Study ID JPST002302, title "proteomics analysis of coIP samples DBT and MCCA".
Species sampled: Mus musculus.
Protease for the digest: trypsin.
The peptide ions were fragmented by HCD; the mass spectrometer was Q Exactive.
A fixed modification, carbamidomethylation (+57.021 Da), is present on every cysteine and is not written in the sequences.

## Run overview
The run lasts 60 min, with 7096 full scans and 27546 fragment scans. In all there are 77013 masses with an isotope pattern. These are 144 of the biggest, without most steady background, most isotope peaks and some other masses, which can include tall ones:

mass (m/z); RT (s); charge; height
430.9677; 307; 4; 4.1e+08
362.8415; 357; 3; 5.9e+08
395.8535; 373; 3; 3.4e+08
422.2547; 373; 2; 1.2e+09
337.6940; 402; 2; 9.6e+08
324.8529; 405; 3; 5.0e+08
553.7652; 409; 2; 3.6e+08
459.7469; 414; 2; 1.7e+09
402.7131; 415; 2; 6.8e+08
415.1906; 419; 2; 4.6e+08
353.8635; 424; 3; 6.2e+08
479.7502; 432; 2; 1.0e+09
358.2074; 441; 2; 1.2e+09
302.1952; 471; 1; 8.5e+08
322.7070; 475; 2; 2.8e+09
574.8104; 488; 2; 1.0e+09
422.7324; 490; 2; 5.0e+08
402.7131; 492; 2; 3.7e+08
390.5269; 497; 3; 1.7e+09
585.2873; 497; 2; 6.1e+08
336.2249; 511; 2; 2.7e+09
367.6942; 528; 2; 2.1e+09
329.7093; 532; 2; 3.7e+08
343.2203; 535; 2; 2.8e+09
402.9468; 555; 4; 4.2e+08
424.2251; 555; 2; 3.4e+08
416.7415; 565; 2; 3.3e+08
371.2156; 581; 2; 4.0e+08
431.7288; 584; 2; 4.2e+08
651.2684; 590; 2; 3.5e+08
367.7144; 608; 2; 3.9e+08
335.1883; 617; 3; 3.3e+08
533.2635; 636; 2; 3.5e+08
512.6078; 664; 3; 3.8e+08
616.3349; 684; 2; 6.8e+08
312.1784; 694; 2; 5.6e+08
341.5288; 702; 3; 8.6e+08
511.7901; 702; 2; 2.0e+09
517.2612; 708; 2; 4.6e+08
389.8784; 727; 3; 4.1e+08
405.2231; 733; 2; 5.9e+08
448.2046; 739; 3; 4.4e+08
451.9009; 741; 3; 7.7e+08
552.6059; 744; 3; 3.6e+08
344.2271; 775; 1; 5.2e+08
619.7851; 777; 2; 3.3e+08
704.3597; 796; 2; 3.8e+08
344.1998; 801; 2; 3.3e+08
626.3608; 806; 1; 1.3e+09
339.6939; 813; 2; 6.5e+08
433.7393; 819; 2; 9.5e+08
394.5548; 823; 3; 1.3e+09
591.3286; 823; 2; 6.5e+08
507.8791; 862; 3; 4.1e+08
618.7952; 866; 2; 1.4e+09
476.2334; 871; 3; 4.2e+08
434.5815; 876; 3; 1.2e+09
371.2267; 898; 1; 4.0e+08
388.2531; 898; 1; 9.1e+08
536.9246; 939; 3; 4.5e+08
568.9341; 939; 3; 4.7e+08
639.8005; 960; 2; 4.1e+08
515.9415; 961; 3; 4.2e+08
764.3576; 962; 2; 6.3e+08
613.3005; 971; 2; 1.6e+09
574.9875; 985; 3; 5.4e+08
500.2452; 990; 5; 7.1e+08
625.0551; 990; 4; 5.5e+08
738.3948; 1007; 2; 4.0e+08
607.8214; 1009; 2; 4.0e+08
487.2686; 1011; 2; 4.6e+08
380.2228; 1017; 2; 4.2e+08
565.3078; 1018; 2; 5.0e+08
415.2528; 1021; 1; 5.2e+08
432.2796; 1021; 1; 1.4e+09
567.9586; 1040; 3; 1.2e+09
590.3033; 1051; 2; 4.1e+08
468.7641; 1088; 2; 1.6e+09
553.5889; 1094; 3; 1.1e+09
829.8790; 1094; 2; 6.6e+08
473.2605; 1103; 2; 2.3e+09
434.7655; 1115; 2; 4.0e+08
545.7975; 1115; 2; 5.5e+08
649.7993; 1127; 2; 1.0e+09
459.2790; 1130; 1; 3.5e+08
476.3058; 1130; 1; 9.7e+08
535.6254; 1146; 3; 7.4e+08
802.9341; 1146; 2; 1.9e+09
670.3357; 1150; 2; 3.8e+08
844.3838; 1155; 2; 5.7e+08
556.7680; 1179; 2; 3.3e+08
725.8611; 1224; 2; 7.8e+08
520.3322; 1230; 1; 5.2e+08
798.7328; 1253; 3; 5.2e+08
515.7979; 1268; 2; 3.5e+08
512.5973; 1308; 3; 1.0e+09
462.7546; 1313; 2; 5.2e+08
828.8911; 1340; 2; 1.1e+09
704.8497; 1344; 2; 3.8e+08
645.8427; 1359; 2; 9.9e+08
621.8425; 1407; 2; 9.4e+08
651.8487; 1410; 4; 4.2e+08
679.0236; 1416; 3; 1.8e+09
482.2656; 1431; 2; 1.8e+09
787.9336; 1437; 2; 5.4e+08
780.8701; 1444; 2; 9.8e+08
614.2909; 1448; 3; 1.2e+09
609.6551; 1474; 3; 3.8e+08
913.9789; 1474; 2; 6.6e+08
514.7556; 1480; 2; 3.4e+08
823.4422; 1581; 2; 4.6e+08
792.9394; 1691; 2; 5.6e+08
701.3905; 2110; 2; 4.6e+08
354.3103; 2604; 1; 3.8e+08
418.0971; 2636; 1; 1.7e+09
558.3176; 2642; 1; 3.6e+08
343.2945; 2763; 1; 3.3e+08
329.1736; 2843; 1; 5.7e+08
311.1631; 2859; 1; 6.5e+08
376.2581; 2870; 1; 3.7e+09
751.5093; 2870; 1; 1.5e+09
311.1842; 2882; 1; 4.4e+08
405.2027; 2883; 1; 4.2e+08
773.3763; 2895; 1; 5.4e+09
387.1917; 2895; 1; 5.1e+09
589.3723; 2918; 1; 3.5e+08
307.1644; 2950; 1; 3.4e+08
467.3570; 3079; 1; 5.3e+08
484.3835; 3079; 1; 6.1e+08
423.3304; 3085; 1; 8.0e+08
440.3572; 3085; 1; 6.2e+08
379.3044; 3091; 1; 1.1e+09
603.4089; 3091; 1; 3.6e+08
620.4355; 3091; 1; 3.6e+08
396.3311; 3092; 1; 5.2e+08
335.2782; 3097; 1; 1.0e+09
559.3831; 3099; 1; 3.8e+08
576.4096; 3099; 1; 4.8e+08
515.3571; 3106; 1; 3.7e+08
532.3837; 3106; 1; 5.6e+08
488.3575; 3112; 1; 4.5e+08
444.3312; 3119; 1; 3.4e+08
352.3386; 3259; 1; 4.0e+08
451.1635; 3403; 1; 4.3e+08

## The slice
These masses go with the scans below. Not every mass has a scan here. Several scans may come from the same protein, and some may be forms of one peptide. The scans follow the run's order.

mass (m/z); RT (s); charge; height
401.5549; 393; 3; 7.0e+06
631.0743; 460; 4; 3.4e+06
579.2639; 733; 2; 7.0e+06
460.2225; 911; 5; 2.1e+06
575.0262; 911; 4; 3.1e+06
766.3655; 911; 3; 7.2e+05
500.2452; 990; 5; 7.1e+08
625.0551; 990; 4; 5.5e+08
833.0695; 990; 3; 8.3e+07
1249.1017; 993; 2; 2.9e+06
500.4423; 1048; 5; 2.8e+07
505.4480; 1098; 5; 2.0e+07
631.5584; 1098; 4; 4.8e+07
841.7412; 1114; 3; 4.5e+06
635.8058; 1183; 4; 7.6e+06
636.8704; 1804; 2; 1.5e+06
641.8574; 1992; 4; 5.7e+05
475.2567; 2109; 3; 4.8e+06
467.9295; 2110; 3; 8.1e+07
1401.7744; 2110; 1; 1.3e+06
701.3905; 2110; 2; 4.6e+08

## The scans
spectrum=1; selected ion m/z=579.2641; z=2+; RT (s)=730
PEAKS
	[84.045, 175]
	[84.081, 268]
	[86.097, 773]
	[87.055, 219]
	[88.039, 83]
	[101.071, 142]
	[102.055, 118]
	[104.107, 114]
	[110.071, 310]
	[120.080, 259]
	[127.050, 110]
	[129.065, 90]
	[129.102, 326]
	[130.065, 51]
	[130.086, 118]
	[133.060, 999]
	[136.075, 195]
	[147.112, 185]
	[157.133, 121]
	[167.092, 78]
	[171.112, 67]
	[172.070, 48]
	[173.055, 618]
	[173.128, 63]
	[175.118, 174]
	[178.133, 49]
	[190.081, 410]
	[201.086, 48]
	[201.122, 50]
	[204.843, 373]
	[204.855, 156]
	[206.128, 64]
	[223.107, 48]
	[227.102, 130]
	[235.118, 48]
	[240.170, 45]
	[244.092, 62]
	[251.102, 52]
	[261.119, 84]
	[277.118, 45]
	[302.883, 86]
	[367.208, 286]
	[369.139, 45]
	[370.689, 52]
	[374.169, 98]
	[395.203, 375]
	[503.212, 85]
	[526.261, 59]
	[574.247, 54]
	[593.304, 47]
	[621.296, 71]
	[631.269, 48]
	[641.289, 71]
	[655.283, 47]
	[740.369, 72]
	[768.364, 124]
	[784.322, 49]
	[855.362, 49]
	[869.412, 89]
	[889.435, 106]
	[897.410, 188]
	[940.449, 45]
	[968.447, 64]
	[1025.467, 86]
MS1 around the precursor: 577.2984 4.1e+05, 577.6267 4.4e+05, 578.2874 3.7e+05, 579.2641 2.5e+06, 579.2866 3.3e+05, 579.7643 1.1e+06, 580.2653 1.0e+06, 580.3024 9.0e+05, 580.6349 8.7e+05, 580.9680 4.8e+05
Plausible peptides: {"LSGHPEFEAGN": 0.99}
Source protein: Methylcrotonoyl-CoA carboxylase subunit alpha, mitochondrial (Mccc1, Q99MR8)
Peak labels: 84.05 imm E-H2O | 86.10 imm L/I | 87.06 imm N | 101.07 int. AG-CO | 102.06 imm E | 110.07 imm H | 120.08 imm F | 129.07 int. AG | 133.06 y1 | 172.07 y2-H2O | 173.06 y2-NH3 | 173.13 a2 | 190.08 y2 | 201.09 int. EA | 201.12 b2 | 227.10 int. PE | 235.12 int. HP | 244.09 y3-NH3 | 261.12 y3 | 277.12 int. EF | 367.21 a4 | 374.17 int. PEF | 395.20 b4 | 503.21 int. PEFE | 574.25 int. PEFEA | 593.30 a6 | 621.30 b6 | 631.27 int. PEFEAG | 740.37 a7 | 768.36 b7 | 869.41 a8 | 897.41 b8 | 940.45 a9 | 968.45 b9 | 1025.47 b10

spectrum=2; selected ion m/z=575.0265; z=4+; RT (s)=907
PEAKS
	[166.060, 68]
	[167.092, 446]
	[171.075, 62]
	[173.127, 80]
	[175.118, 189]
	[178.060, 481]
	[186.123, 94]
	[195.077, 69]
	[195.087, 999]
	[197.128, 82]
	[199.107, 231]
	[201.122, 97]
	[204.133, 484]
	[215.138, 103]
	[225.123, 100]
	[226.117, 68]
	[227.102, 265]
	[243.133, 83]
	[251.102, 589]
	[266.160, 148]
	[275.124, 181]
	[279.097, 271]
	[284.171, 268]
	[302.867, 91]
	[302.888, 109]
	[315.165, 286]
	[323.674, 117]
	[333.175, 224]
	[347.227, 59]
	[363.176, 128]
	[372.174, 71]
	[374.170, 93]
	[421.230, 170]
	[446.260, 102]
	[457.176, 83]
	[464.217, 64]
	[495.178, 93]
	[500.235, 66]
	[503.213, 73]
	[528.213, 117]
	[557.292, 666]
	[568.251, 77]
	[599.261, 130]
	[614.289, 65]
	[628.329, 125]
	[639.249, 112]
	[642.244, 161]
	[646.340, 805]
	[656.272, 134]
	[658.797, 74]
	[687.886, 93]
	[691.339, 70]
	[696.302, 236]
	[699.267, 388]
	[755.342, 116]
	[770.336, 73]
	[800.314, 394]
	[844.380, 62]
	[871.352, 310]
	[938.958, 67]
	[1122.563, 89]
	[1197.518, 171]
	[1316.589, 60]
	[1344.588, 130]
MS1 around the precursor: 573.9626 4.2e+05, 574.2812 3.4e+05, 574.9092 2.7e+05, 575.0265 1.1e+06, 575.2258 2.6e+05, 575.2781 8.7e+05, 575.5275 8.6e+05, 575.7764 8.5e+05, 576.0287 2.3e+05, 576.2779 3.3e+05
Plausible peptides: {"GHPEFEAGNVHTDFIPQHHK": 0.90}
Source protein: Methylcrotonoyl-CoA carboxylase subunit alpha, mitochondrial (Mccc1, Q99MR8)
Peak labels: 167.09 a2 | 195.09 b2 | 266.16 y2-H2O | 284.17 y2 | 323.67 y5^2+ | 363.18 int. PQH | 374.17 int. PEF | 421.23 y3 | 500.24 int. PQHH | 503.21 int. PEFE | 568.25 b5 | 646.34 y5 | 696.30 b13^2+ | 938.96 y16^2+ | 1122.56 y9

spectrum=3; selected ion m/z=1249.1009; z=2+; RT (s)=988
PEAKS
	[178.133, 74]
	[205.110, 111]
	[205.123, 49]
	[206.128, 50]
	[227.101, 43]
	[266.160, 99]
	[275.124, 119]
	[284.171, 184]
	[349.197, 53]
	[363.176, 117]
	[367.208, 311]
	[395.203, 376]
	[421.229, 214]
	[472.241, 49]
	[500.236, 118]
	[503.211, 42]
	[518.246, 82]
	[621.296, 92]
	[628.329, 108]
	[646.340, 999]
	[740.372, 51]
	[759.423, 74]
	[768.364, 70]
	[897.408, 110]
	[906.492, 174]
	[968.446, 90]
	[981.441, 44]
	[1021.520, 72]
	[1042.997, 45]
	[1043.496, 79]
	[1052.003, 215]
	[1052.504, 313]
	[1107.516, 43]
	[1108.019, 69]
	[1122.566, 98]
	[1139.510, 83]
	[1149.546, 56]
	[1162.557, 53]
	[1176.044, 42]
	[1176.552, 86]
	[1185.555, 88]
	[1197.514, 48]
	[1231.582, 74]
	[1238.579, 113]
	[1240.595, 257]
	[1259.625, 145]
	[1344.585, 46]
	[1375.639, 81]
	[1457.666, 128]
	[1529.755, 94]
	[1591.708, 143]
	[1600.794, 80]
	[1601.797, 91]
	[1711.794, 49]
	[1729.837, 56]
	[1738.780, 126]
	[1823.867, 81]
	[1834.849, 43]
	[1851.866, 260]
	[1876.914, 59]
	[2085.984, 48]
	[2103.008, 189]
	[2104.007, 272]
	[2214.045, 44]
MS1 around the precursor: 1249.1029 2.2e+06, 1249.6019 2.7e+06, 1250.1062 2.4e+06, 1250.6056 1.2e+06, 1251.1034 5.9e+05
Relative to scan 2, the neutral mass is about 200.11 Da heavier. The peaks in common include scan 2's y2, y3, y5 and y9. Moved by the same mass: that scan's b2 to 395.20 (b4 here), b5 to 768.36 (b7 here).
Plausible peptides: {"LSGHPEFEAGNVHTDFIPQHHK": 0.99}
Source protein: Methylcrotonoyl-CoA carboxylase subunit alpha, mitochondrial (Mccc1, Q99MR8)
Peak labels: 227.10 int. PE | 266.16 y2-H2O | 275.12 int. HH | 284.17 y2 | 363.18 int. PQH | 367.21 a4 | 395.20 b4 | 421.23 y3 | 500.24 int. PQHH | 503.21 int. PEFE | 621.30 b6 | 646.34 y5 | 740.37 a7 | 759.42 y6 | 768.36 b7 | 897.41 b8 | 906.49 y7 | 968.45 b9 | 1021.52 y8 | 1043.00 y18-H2O^2+ | 1043.50 y18-NH3^2+ | 1052.00 y18^2+ | 1052.50 y18^2+ M+1 | 1107.52 b20^2+ | 1108.02 b20^2+ M+1 | 1122.57 y9 | 1139.51 b11 | 1176.04 b21^2+ | 1176.55 b21^2+ M+1 | 1238.58 b12 | 1240.60 precursor-NH3^2+ | 1259.63 y10 | 1375.64 b13 | 1529.76 y13 | 1591.71 b15 | 1600.79 y14 | 1601.80 y14 M+1 | 1729.84 y15 | 1738.78 b16 | 1823.87 a17 | 1834.85 b17-NH3 | 1851.87 b17 | 1876.91 y16 | 2085.98 y18-NH3 | 2103.01 y18 | 2104.01 y18 M+1 | 2214.05 b20

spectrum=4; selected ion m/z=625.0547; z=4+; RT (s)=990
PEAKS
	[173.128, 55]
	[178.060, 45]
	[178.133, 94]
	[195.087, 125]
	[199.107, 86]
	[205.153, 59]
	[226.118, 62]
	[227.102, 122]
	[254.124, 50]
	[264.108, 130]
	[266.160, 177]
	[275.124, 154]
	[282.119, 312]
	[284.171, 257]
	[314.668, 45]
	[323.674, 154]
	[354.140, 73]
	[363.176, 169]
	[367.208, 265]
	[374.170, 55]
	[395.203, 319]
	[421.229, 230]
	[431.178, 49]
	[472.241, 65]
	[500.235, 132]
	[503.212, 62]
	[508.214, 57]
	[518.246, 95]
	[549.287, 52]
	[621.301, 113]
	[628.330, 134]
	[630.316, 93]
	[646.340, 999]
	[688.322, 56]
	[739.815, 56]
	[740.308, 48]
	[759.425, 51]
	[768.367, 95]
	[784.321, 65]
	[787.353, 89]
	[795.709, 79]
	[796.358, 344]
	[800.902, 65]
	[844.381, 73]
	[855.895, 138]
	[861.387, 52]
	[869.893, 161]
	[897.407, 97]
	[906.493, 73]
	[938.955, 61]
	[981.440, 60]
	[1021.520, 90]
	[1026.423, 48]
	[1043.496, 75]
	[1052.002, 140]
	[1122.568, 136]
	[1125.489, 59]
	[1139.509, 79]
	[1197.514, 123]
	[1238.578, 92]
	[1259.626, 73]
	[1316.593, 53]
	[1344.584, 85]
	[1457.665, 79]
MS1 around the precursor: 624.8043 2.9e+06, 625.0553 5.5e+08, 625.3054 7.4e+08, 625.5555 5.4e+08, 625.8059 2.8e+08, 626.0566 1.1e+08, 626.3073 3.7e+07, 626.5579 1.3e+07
Same neutral mass as scan 3, in a different charge state and at about the same time. Recurring here: scan 3's y3, y5, y6, y7, y8, y9, y10 and y18^2+.
Plausible peptides: {"LSGHPEFEAGNVHTDFIPQHHK": 0.99}
Source protein: Methylcrotonoyl-CoA carboxylase subunit alpha, mitochondrial (Mccc1, Q99MR8)
Peak labels: 173.13 a2 | 195.09 int. GH | 199.11 int. PE-CO | 226.12 int. PQ | 227.10 int. PE | 264.11 int. SGH-H2O | 266.16 y2-H2O | 275.12 int. HH | 282.12 int. SGH | 284.17 y2 | 323.67 y5^2+ | 354.14 int. HTD | 363.18 int. PQH | 367.21 a4 | 374.17 int. PEF | 395.20 b4 | 421.23 y3 | 500.24 int. PQHH | 503.21 int. PEFE | 549.29 y4 | 621.30 b6 | 630.32 y10^2+ | 646.34 y5 | 688.32 b13^2+ | 759.43 y6 | 768.37 b7 | 787.35 b15-H2O^2+ | 796.36 b15^2+ | 800.90 y14^2+ | 861.39 b16-NH3^2+ | 869.89 b16^2+ | 897.41 b8 | 906.49 y7 | 938.96 y16^2+ | 1021.52 y8 | 1043.50 y18-NH3^2+ | 1052.00 y18^2+ | 1122.57 y9 | 1139.51 b11 | 1238.58 b12 | 1259.63 y10

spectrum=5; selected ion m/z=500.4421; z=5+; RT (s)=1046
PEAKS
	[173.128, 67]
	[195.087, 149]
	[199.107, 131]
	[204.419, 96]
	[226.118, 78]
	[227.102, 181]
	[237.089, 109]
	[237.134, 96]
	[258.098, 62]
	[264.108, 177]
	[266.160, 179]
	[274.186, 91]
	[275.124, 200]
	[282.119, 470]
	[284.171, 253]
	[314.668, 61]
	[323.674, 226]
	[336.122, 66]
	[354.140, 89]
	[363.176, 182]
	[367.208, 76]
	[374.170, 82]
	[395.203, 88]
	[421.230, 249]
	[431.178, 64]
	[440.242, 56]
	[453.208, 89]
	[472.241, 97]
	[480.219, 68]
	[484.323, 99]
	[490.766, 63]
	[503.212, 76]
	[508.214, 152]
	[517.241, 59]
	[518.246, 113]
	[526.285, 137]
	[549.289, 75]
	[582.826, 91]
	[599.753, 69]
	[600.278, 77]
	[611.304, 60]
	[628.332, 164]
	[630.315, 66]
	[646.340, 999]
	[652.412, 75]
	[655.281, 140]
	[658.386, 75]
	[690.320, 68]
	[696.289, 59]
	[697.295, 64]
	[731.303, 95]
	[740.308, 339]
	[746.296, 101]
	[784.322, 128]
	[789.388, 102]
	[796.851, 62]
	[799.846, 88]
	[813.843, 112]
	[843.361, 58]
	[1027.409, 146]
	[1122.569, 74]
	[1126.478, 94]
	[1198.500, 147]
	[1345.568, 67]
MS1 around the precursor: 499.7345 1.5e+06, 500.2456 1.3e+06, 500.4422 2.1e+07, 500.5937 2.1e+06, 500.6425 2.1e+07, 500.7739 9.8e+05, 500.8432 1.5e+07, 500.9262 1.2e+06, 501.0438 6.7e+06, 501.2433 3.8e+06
Against scan 4, this peptide measures about 0.98 Da heavier. The peaks in common include scan 4's b4, y2, y3, y4, y5, y5^2+, y9 and y10^2+. Shifted by that mass, divided by the ion's charge: scan 4's b15^2+ to 796.85.
Plausible peptides: {"LSGHPEFEAGN[+0.9840]VHTDFIPQHHK": 0.80}
Source protein: Methylcrotonoyl-CoA carboxylase subunit alpha, mitochondrial (Mccc1, Q99MR8), if the peptide is right
Peak labels: 173.13 a2 | 264.11 int. SGH-H2O | 266.16 y2-H2O | 282.12 int. SGH | 284.17 y2 | 323.67 y5^2+ | 354.14 int. HTD | 363.18 int. PQH | 367.21 a4 | 374.17 int. PEF | 395.20 b4 | 421.23 y3 | 453.21 int. N[+0.9840]VHT | 503.21 int. PEFE | 549.29 y4 | 630.32 y10^2+ | 646.34 y5 | 796.85 b15^2+ | 1122.57 y9

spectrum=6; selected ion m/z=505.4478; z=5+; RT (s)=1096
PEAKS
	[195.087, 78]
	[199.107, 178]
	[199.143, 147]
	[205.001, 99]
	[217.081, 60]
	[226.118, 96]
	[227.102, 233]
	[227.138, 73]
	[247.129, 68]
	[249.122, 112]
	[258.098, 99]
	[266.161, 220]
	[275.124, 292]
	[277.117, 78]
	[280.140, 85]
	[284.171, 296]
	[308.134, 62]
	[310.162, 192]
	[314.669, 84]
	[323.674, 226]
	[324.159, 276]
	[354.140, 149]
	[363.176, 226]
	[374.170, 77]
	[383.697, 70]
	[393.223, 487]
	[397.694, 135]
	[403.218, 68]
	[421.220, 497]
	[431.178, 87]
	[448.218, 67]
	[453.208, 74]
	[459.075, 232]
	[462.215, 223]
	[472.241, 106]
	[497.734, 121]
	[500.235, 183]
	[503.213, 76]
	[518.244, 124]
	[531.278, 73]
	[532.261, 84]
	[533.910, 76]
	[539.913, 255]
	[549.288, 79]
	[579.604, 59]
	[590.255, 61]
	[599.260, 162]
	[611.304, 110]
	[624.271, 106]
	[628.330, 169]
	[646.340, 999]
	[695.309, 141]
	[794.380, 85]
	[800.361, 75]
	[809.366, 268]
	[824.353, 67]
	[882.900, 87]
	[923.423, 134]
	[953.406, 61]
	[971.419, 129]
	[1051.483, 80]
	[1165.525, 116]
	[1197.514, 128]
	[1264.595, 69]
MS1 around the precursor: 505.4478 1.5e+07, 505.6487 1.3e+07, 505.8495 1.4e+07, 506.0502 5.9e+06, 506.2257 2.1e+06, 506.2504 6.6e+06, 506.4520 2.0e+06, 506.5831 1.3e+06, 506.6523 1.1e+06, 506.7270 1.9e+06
Against scan 4, this peptide measures about 26.01 Da heavier. Recurring here: that scan's y2, y4, y5 and y5^2+. Moved by the same mass: that scan's b4 to 421.22, b7 to 794.38, b8 to 923.42, b11 to 1165.53, b12 to 1264.60.
Plausible peptides: {"[+26.0157]-LSGHPEFEAGNVHTDFIPQHHK": 0.85}
Source protein: Methylcrotonoyl-CoA carboxylase subunit alpha, mitochondrial (Mccc1, Q99MR8)
Peak labels: 195.09 int. GH | 199.11 int. PE-CO | 199.14 a2 | 217.08 int. TD | 226.12 int. PQ | 227.10 int. PE | 227.14 b2 | 247.13 int. HH-CO | 249.12 int. EF-CO | 266.16 y2-H2O | 275.12 int. HH | 277.12 int. EF | 284.17 y2 | 323.67 y5^2+ | 324.16 b6^2+ | 354.14 int. HTD | 363.18 int. PQH | 374.17 int. PEF | 393.22 a4 | 397.69 b7^2+ | 403.22 y3-H2O | 421.22 b4 | 453.21 b8-H2O^2+ | 462.22 b8^2+ | 497.73 b9^2+ | 500.24 int. PQHH | 503.21 int. PEFE | 531.28 y4-H2O | 532.26 y4-NH3 | 539.91 b15^3+ | 549.29 y4 | 646.34 y5 | 794.38 b7 | 800.36 b15-H2O^2+ | 809.37 b15^2+ | 882.90 b16^2+ | 923.42 b8 | 1051.48 b10 | 1165.53 b11 | 1264.60 b12

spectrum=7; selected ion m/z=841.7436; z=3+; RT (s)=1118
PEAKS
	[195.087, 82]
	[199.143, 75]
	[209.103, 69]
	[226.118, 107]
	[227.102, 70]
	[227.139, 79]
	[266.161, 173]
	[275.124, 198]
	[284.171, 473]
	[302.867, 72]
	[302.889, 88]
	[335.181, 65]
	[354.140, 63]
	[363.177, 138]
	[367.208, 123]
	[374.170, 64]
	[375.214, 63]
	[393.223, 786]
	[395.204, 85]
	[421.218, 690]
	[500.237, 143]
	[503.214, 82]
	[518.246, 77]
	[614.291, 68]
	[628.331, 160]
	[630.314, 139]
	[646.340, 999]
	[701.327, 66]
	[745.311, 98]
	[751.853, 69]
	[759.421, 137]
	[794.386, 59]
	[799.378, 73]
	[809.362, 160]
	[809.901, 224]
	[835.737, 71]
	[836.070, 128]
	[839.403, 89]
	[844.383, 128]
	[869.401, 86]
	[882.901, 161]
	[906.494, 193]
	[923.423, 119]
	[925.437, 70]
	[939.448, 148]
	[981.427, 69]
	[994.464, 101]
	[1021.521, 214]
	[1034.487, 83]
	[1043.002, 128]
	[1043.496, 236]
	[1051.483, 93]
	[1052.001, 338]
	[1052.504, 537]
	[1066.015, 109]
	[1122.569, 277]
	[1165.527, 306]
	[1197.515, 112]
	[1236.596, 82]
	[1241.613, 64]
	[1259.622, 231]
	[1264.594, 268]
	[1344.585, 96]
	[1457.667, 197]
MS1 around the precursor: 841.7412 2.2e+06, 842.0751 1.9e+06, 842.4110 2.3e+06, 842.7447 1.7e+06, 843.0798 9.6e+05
The same neutral mass as scan 6, at another charge and at about the same time. The peaks in common include that scan's b8, b10, b11, b12, b15^2+, b16^2+, y2 and y5.
Plausible peptides: {"[+26.0157]-LSGHPEFEAGNVHTDFIPQHHK": 0.80}
Source protein: Methylcrotonoyl-CoA carboxylase subunit alpha, mitochondrial (Mccc1, Q99MR8), if the peptide is right
Peak labels: 195.09 int. GH | 199.14 a2 | 226.12 int. PQ | 227.10 int. PE | 227.14 b2 | 266.16 y2-H2O | 275.12 int. HH | 284.17 y2 | 354.14 int. HTD | 363.18 int. PQH | 374.17 int. PEF | 393.22 a4 | 421.22 b4 | 500.24 int. PQHH | 503.21 int. PEFE | 630.31 y10^2+ | 646.34 y5 | 701.33 b13^2+ | 751.85 b14^2+ | 759.42 y6 | 794.39 b7 | 809.36 b15^2+ | 835.74 precursor-H2O^3+ | 836.07 precursor-NH3^3+ | 882.90 b16^2+ | 906.49 y7 | 923.42 b8 | 939.45 b17^2+ | 994.46 b9 | 1021.52 y8 | 1043.00 b19-H2O^2+ | 1043.50 b19-NH3^2+ | 1051.48 b10 | 1052.00 b19^2+ | 1052.50 b19^2+ M+1 | 1122.57 y9 | 1165.53 b11 | 1236.60 a12 | 1241.61 y10-H2O | 1259.62 y10 | 1264.59 b12

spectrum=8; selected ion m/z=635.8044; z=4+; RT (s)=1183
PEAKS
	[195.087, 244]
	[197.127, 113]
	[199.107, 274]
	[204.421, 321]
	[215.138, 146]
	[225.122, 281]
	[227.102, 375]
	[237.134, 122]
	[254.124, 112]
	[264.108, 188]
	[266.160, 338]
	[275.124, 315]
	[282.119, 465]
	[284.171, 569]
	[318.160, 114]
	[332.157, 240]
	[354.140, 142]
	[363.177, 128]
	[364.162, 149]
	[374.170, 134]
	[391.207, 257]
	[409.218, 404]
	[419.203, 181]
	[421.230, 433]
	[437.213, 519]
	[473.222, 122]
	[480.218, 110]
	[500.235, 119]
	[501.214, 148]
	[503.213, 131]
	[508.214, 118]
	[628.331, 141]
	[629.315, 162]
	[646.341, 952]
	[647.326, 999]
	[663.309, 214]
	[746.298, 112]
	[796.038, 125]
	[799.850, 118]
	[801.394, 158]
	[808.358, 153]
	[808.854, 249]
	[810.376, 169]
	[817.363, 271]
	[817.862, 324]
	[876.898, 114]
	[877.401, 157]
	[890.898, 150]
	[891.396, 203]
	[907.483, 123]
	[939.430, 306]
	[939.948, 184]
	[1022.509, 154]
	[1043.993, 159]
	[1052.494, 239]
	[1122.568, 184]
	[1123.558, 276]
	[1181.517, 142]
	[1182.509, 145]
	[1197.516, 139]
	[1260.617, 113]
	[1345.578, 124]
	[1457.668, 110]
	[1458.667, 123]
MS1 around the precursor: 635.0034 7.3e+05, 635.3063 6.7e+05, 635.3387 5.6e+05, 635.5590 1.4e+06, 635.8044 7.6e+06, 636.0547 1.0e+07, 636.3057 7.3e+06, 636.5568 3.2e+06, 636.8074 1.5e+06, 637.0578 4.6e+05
Plausible peptides: {"[+43.0058]-LSGHPEFEAGNVHTDFIPQHHK": 0.30}
Source protein: Methylcrotonoyl-CoA carboxylase subunit alpha, mitochondrial (Mccc1, Q99MR8), if the peptide is right
Peak labels: 264.11 int. SGH-H2O | 266.16 y2-H2O | 282.12 int. SGH | 284.17 y2 | 354.14 int. HTD | 363.18 int. PQH | 364.16 int. HPE | 374.17 int. PEF | 421.23 y3 | 500.24 int. PQHH | 503.21 int. PEFE | 629.32 y5-NH3 | 646.34 y5 | 808.85 b15-H2O^2+ | 817.86 b15^2+ | 891.40 b16^2+ | 939.43 b17-NH3^2+ | 1122.57 y9 | 1182.51 b11

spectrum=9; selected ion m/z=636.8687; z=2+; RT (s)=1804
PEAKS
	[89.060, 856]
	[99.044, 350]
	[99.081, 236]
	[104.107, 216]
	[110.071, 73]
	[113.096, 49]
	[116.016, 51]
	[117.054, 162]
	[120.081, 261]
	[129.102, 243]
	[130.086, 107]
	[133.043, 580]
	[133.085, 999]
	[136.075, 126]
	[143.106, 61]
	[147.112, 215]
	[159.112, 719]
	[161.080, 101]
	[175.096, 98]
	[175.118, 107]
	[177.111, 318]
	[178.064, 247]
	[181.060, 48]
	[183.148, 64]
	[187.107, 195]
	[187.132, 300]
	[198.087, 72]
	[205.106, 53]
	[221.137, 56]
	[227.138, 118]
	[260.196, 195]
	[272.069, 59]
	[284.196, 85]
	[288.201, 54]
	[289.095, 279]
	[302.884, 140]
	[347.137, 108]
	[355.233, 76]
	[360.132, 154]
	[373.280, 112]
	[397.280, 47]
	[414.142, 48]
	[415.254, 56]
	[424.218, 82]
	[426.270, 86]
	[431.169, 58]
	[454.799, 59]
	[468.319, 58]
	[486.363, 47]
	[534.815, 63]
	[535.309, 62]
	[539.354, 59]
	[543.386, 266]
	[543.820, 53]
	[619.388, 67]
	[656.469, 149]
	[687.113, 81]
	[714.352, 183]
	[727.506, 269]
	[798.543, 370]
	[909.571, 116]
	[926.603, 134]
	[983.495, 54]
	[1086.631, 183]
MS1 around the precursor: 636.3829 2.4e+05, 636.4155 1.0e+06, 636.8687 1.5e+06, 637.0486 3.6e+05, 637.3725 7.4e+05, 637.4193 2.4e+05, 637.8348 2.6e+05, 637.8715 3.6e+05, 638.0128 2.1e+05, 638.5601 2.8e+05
Plausible peptides: {"SVCQAALGLILK": 0.99}
Source protein: Methylcrotonoyl-CoA carboxylase subunit alpha, mitochondrial (Mccc1, Q99MR8)
Peak labels: 129.10 y1-H2O | 130.09 y1-NH3 | 133.04 imm C(cam) | 147.11 y1 | 159.11 a2 | 187.11 b2 | 260.20 y2 | 284.20 int. LGL | 347.14 b3 | 355.23 int. ALGL | 360.13 int. CQA | 373.28 y3 | 397.28 int. LGLI | 431.17 int. CQAA | 486.36 y4 | 535.31 y10-NH3^2+ | 543.39 y5 | 543.82 y10^2+ | 656.47 y6 | 727.51 y7 | 798.54 y8 | 909.57 y9-NH3 | 926.60 y9 | 1086.63 y10

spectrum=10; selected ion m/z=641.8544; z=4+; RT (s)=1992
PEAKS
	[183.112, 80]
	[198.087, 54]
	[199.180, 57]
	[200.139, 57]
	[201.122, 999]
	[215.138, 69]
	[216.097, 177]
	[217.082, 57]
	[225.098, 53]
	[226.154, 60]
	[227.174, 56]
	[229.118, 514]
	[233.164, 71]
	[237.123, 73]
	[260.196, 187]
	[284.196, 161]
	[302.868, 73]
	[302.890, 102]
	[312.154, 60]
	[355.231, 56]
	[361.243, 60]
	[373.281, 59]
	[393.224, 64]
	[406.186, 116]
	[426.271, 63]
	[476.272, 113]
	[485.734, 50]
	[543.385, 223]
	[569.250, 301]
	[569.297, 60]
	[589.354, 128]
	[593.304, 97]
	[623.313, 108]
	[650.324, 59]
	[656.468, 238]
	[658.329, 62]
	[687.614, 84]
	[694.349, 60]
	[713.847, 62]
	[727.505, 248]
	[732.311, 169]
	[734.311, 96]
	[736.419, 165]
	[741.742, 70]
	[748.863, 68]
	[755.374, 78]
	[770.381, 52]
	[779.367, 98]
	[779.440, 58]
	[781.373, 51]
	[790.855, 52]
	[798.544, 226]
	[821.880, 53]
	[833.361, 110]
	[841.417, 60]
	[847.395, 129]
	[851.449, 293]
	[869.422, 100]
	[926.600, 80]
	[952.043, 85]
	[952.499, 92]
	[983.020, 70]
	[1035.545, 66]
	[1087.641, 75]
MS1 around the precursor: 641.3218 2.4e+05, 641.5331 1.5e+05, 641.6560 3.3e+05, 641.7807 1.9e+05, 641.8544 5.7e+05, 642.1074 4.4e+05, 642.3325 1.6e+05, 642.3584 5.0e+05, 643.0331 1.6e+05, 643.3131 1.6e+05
Compared with scan 9, the neutral mass is about 1291.67 Da heavier. The peaks in common include scan 9's y2, y3, y5, y6, y7, y8 and y9.
Plausible peptides: {"DLLPSHSTIAKESVCQAALGLILK": 0.90}
Source protein: Methylcrotonoyl-CoA carboxylase subunit alpha, mitochondrial (Mccc1, Q99MR8)
Peak labels: 201.12 a2 | 229.12 b2 | 260.20 y2 | 284.20 int. LGL | 355.23 int. ALGL | 373.28 y3 | 543.39 y5 | 623.31 int. PSHSTI | 656.47 y6 | 727.51 y7 | 741.74 y21^3+ | 779.44 y22^3+ | 798.54 y8 | 926.60 y9 | 1035.55 b10

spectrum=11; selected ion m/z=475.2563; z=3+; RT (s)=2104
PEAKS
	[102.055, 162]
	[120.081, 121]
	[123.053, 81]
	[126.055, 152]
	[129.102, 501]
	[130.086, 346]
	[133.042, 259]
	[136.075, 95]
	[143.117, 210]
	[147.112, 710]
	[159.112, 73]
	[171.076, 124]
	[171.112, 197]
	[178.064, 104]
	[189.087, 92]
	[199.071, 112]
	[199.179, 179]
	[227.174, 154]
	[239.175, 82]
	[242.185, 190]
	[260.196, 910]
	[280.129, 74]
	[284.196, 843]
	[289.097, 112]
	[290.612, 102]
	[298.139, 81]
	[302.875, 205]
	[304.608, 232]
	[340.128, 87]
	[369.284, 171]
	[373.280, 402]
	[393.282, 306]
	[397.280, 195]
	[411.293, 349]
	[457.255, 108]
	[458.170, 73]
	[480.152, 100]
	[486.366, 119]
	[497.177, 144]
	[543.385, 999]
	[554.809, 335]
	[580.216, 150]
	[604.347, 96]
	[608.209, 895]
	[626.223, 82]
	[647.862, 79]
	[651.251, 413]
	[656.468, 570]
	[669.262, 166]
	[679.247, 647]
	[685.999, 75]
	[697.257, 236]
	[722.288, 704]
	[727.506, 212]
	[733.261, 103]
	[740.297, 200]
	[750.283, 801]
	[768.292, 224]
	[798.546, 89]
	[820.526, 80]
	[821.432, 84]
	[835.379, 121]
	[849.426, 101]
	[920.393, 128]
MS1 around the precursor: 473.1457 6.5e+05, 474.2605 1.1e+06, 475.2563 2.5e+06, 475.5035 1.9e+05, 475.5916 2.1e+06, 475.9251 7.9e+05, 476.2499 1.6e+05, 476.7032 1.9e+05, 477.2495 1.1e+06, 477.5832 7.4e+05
Plausible peptides: no confident match

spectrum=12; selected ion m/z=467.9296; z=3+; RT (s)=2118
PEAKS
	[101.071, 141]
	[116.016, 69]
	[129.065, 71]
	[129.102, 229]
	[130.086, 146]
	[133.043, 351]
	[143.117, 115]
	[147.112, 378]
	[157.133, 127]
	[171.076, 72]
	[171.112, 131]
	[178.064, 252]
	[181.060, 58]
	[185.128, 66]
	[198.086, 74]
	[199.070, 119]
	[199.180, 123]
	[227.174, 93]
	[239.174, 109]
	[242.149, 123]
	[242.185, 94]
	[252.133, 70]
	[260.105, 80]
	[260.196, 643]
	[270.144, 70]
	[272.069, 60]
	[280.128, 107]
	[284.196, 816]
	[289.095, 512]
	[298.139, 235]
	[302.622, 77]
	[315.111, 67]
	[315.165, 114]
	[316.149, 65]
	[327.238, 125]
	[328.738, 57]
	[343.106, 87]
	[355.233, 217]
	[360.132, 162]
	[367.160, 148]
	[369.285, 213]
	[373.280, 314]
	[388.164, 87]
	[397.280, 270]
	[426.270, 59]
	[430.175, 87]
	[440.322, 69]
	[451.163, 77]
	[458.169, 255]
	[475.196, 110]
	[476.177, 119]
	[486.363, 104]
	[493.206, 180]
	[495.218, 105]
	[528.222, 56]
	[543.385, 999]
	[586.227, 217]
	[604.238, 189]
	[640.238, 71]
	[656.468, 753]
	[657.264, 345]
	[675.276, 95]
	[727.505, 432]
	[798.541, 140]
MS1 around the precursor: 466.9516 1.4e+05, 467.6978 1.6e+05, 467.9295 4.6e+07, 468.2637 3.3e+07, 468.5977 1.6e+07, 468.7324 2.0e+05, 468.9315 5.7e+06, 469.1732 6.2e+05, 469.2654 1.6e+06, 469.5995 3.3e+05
Compared with scan 9, this peptide measures about 129.04 Da heavier. The peaks in common include scan 9's y1, y2, y3, y4, y5, y6, y7 and y8. Shifted by that mass: scan 9's b2 to 316.15 (b3 here), b3 to 476.18 (b4 here).
Plausible peptides: {"ESVCQAALGLILK": 0.99}
Source protein: Methylcrotonoyl-CoA carboxylase subunit alpha, mitochondrial (Mccc1, Q99MR8)
Peak labels: 101.07 imm Q | 129.10 y1-H2O | 130.09 y1-NH3 | 133.04 imm C(cam) | 143.12 int. LG-CO | 147.11 y1 | 157.13 int. AL-CO | 171.11 int. LG | 185.13 int. AL | 199.07 b2-H2O | 199.18 int. LI-CO | 227.17 int. LI | 242.15 int. ALG | 242.19 y2-H2O | 260.11 int. VC | 260.20 y2 | 284.20 int. LGL | 289.10 int. CQ | 298.14 b3-H2O | 316.15 b3 | 328.74 y6^2+ | 355.23 int. ALGL | 360.13 int. CQA | 373.28 y3 | 388.16 int. VCQ | 397.28 int. LGLI | 458.17 b4-H2O | 475.20 int. SVCQ | 476.18 b4 | 486.36 y4 | 543.39 y5 | 586.23 b5-H2O | 604.24 b5 | 656.47 y6 | 657.26 b6-H2O | 675.28 b6 | 727.51 y7 | 798.54 y8

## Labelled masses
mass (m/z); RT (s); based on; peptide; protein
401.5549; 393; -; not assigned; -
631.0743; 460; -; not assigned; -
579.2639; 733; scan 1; LSGHPEFEAGN; Mccc1
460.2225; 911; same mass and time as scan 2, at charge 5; GHPEFEAGNVHTDFIPQHHK; Mccc1
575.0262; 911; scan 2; GHPEFEAGNVHTDFIPQHHK; Mccc1
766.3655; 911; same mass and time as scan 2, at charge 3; GHPEFEAGNVHTDFIPQHHK; Mccc1
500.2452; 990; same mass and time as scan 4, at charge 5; LSGHPEFEAGNVHTDFIPQHHK; Mccc1
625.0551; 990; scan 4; LSGHPEFEAGNVHTDFIPQHHK; Mccc1
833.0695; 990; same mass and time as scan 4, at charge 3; LSGHPEFEAGNVHTDFIPQHHK; Mccc1
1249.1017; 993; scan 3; LSGHPEFEAGNVHTDFIPQHHK; Mccc1
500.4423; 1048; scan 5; LSGHPEFEAGN[+0.9840]VHTDFIPQHHK (uncertain); Mccc1, if the peptide is right
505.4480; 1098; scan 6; [+26.0157]-LSGHPEFEAGNVHTDFIPQHHK; Mccc1
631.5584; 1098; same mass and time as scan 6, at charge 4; [+26.0157]-LSGHPEFEAGNVHTDFIPQHHK; Mccc1
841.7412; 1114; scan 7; [+26.0157]-LSGHPEFEAGNVHTDFIPQHHK (uncertain); Mccc1, if the peptide is right
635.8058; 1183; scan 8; [+43.0058]-LSGHPEFEAGNVHTDFIPQHHK (only a guess); Mccc1, if the peptide is right
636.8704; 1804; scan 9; SVCQAALGLILK; Mccc1
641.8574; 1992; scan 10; DLLPSHSTIAKESVCQAALGLILK; Mccc1
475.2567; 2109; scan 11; not assigned; -
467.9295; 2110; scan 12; ESVCQAALGLILK; Mccc1
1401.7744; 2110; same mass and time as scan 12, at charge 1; ESVCQAALGLILK; Mccc1
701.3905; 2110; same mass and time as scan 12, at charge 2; ESVCQAALGLILK; Mccc1

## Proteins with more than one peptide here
- Scans 1, 2, 3, 4, 6, 9, 10 and 12: 6 peptides of Methylcrotonoyl-CoA carboxylase subunit alpha, mitochondrial (Mccc1, Q99MR8). These scans cover residues 469-514 of its 717 residues. Scans 5, 7 and 8 may belong here too.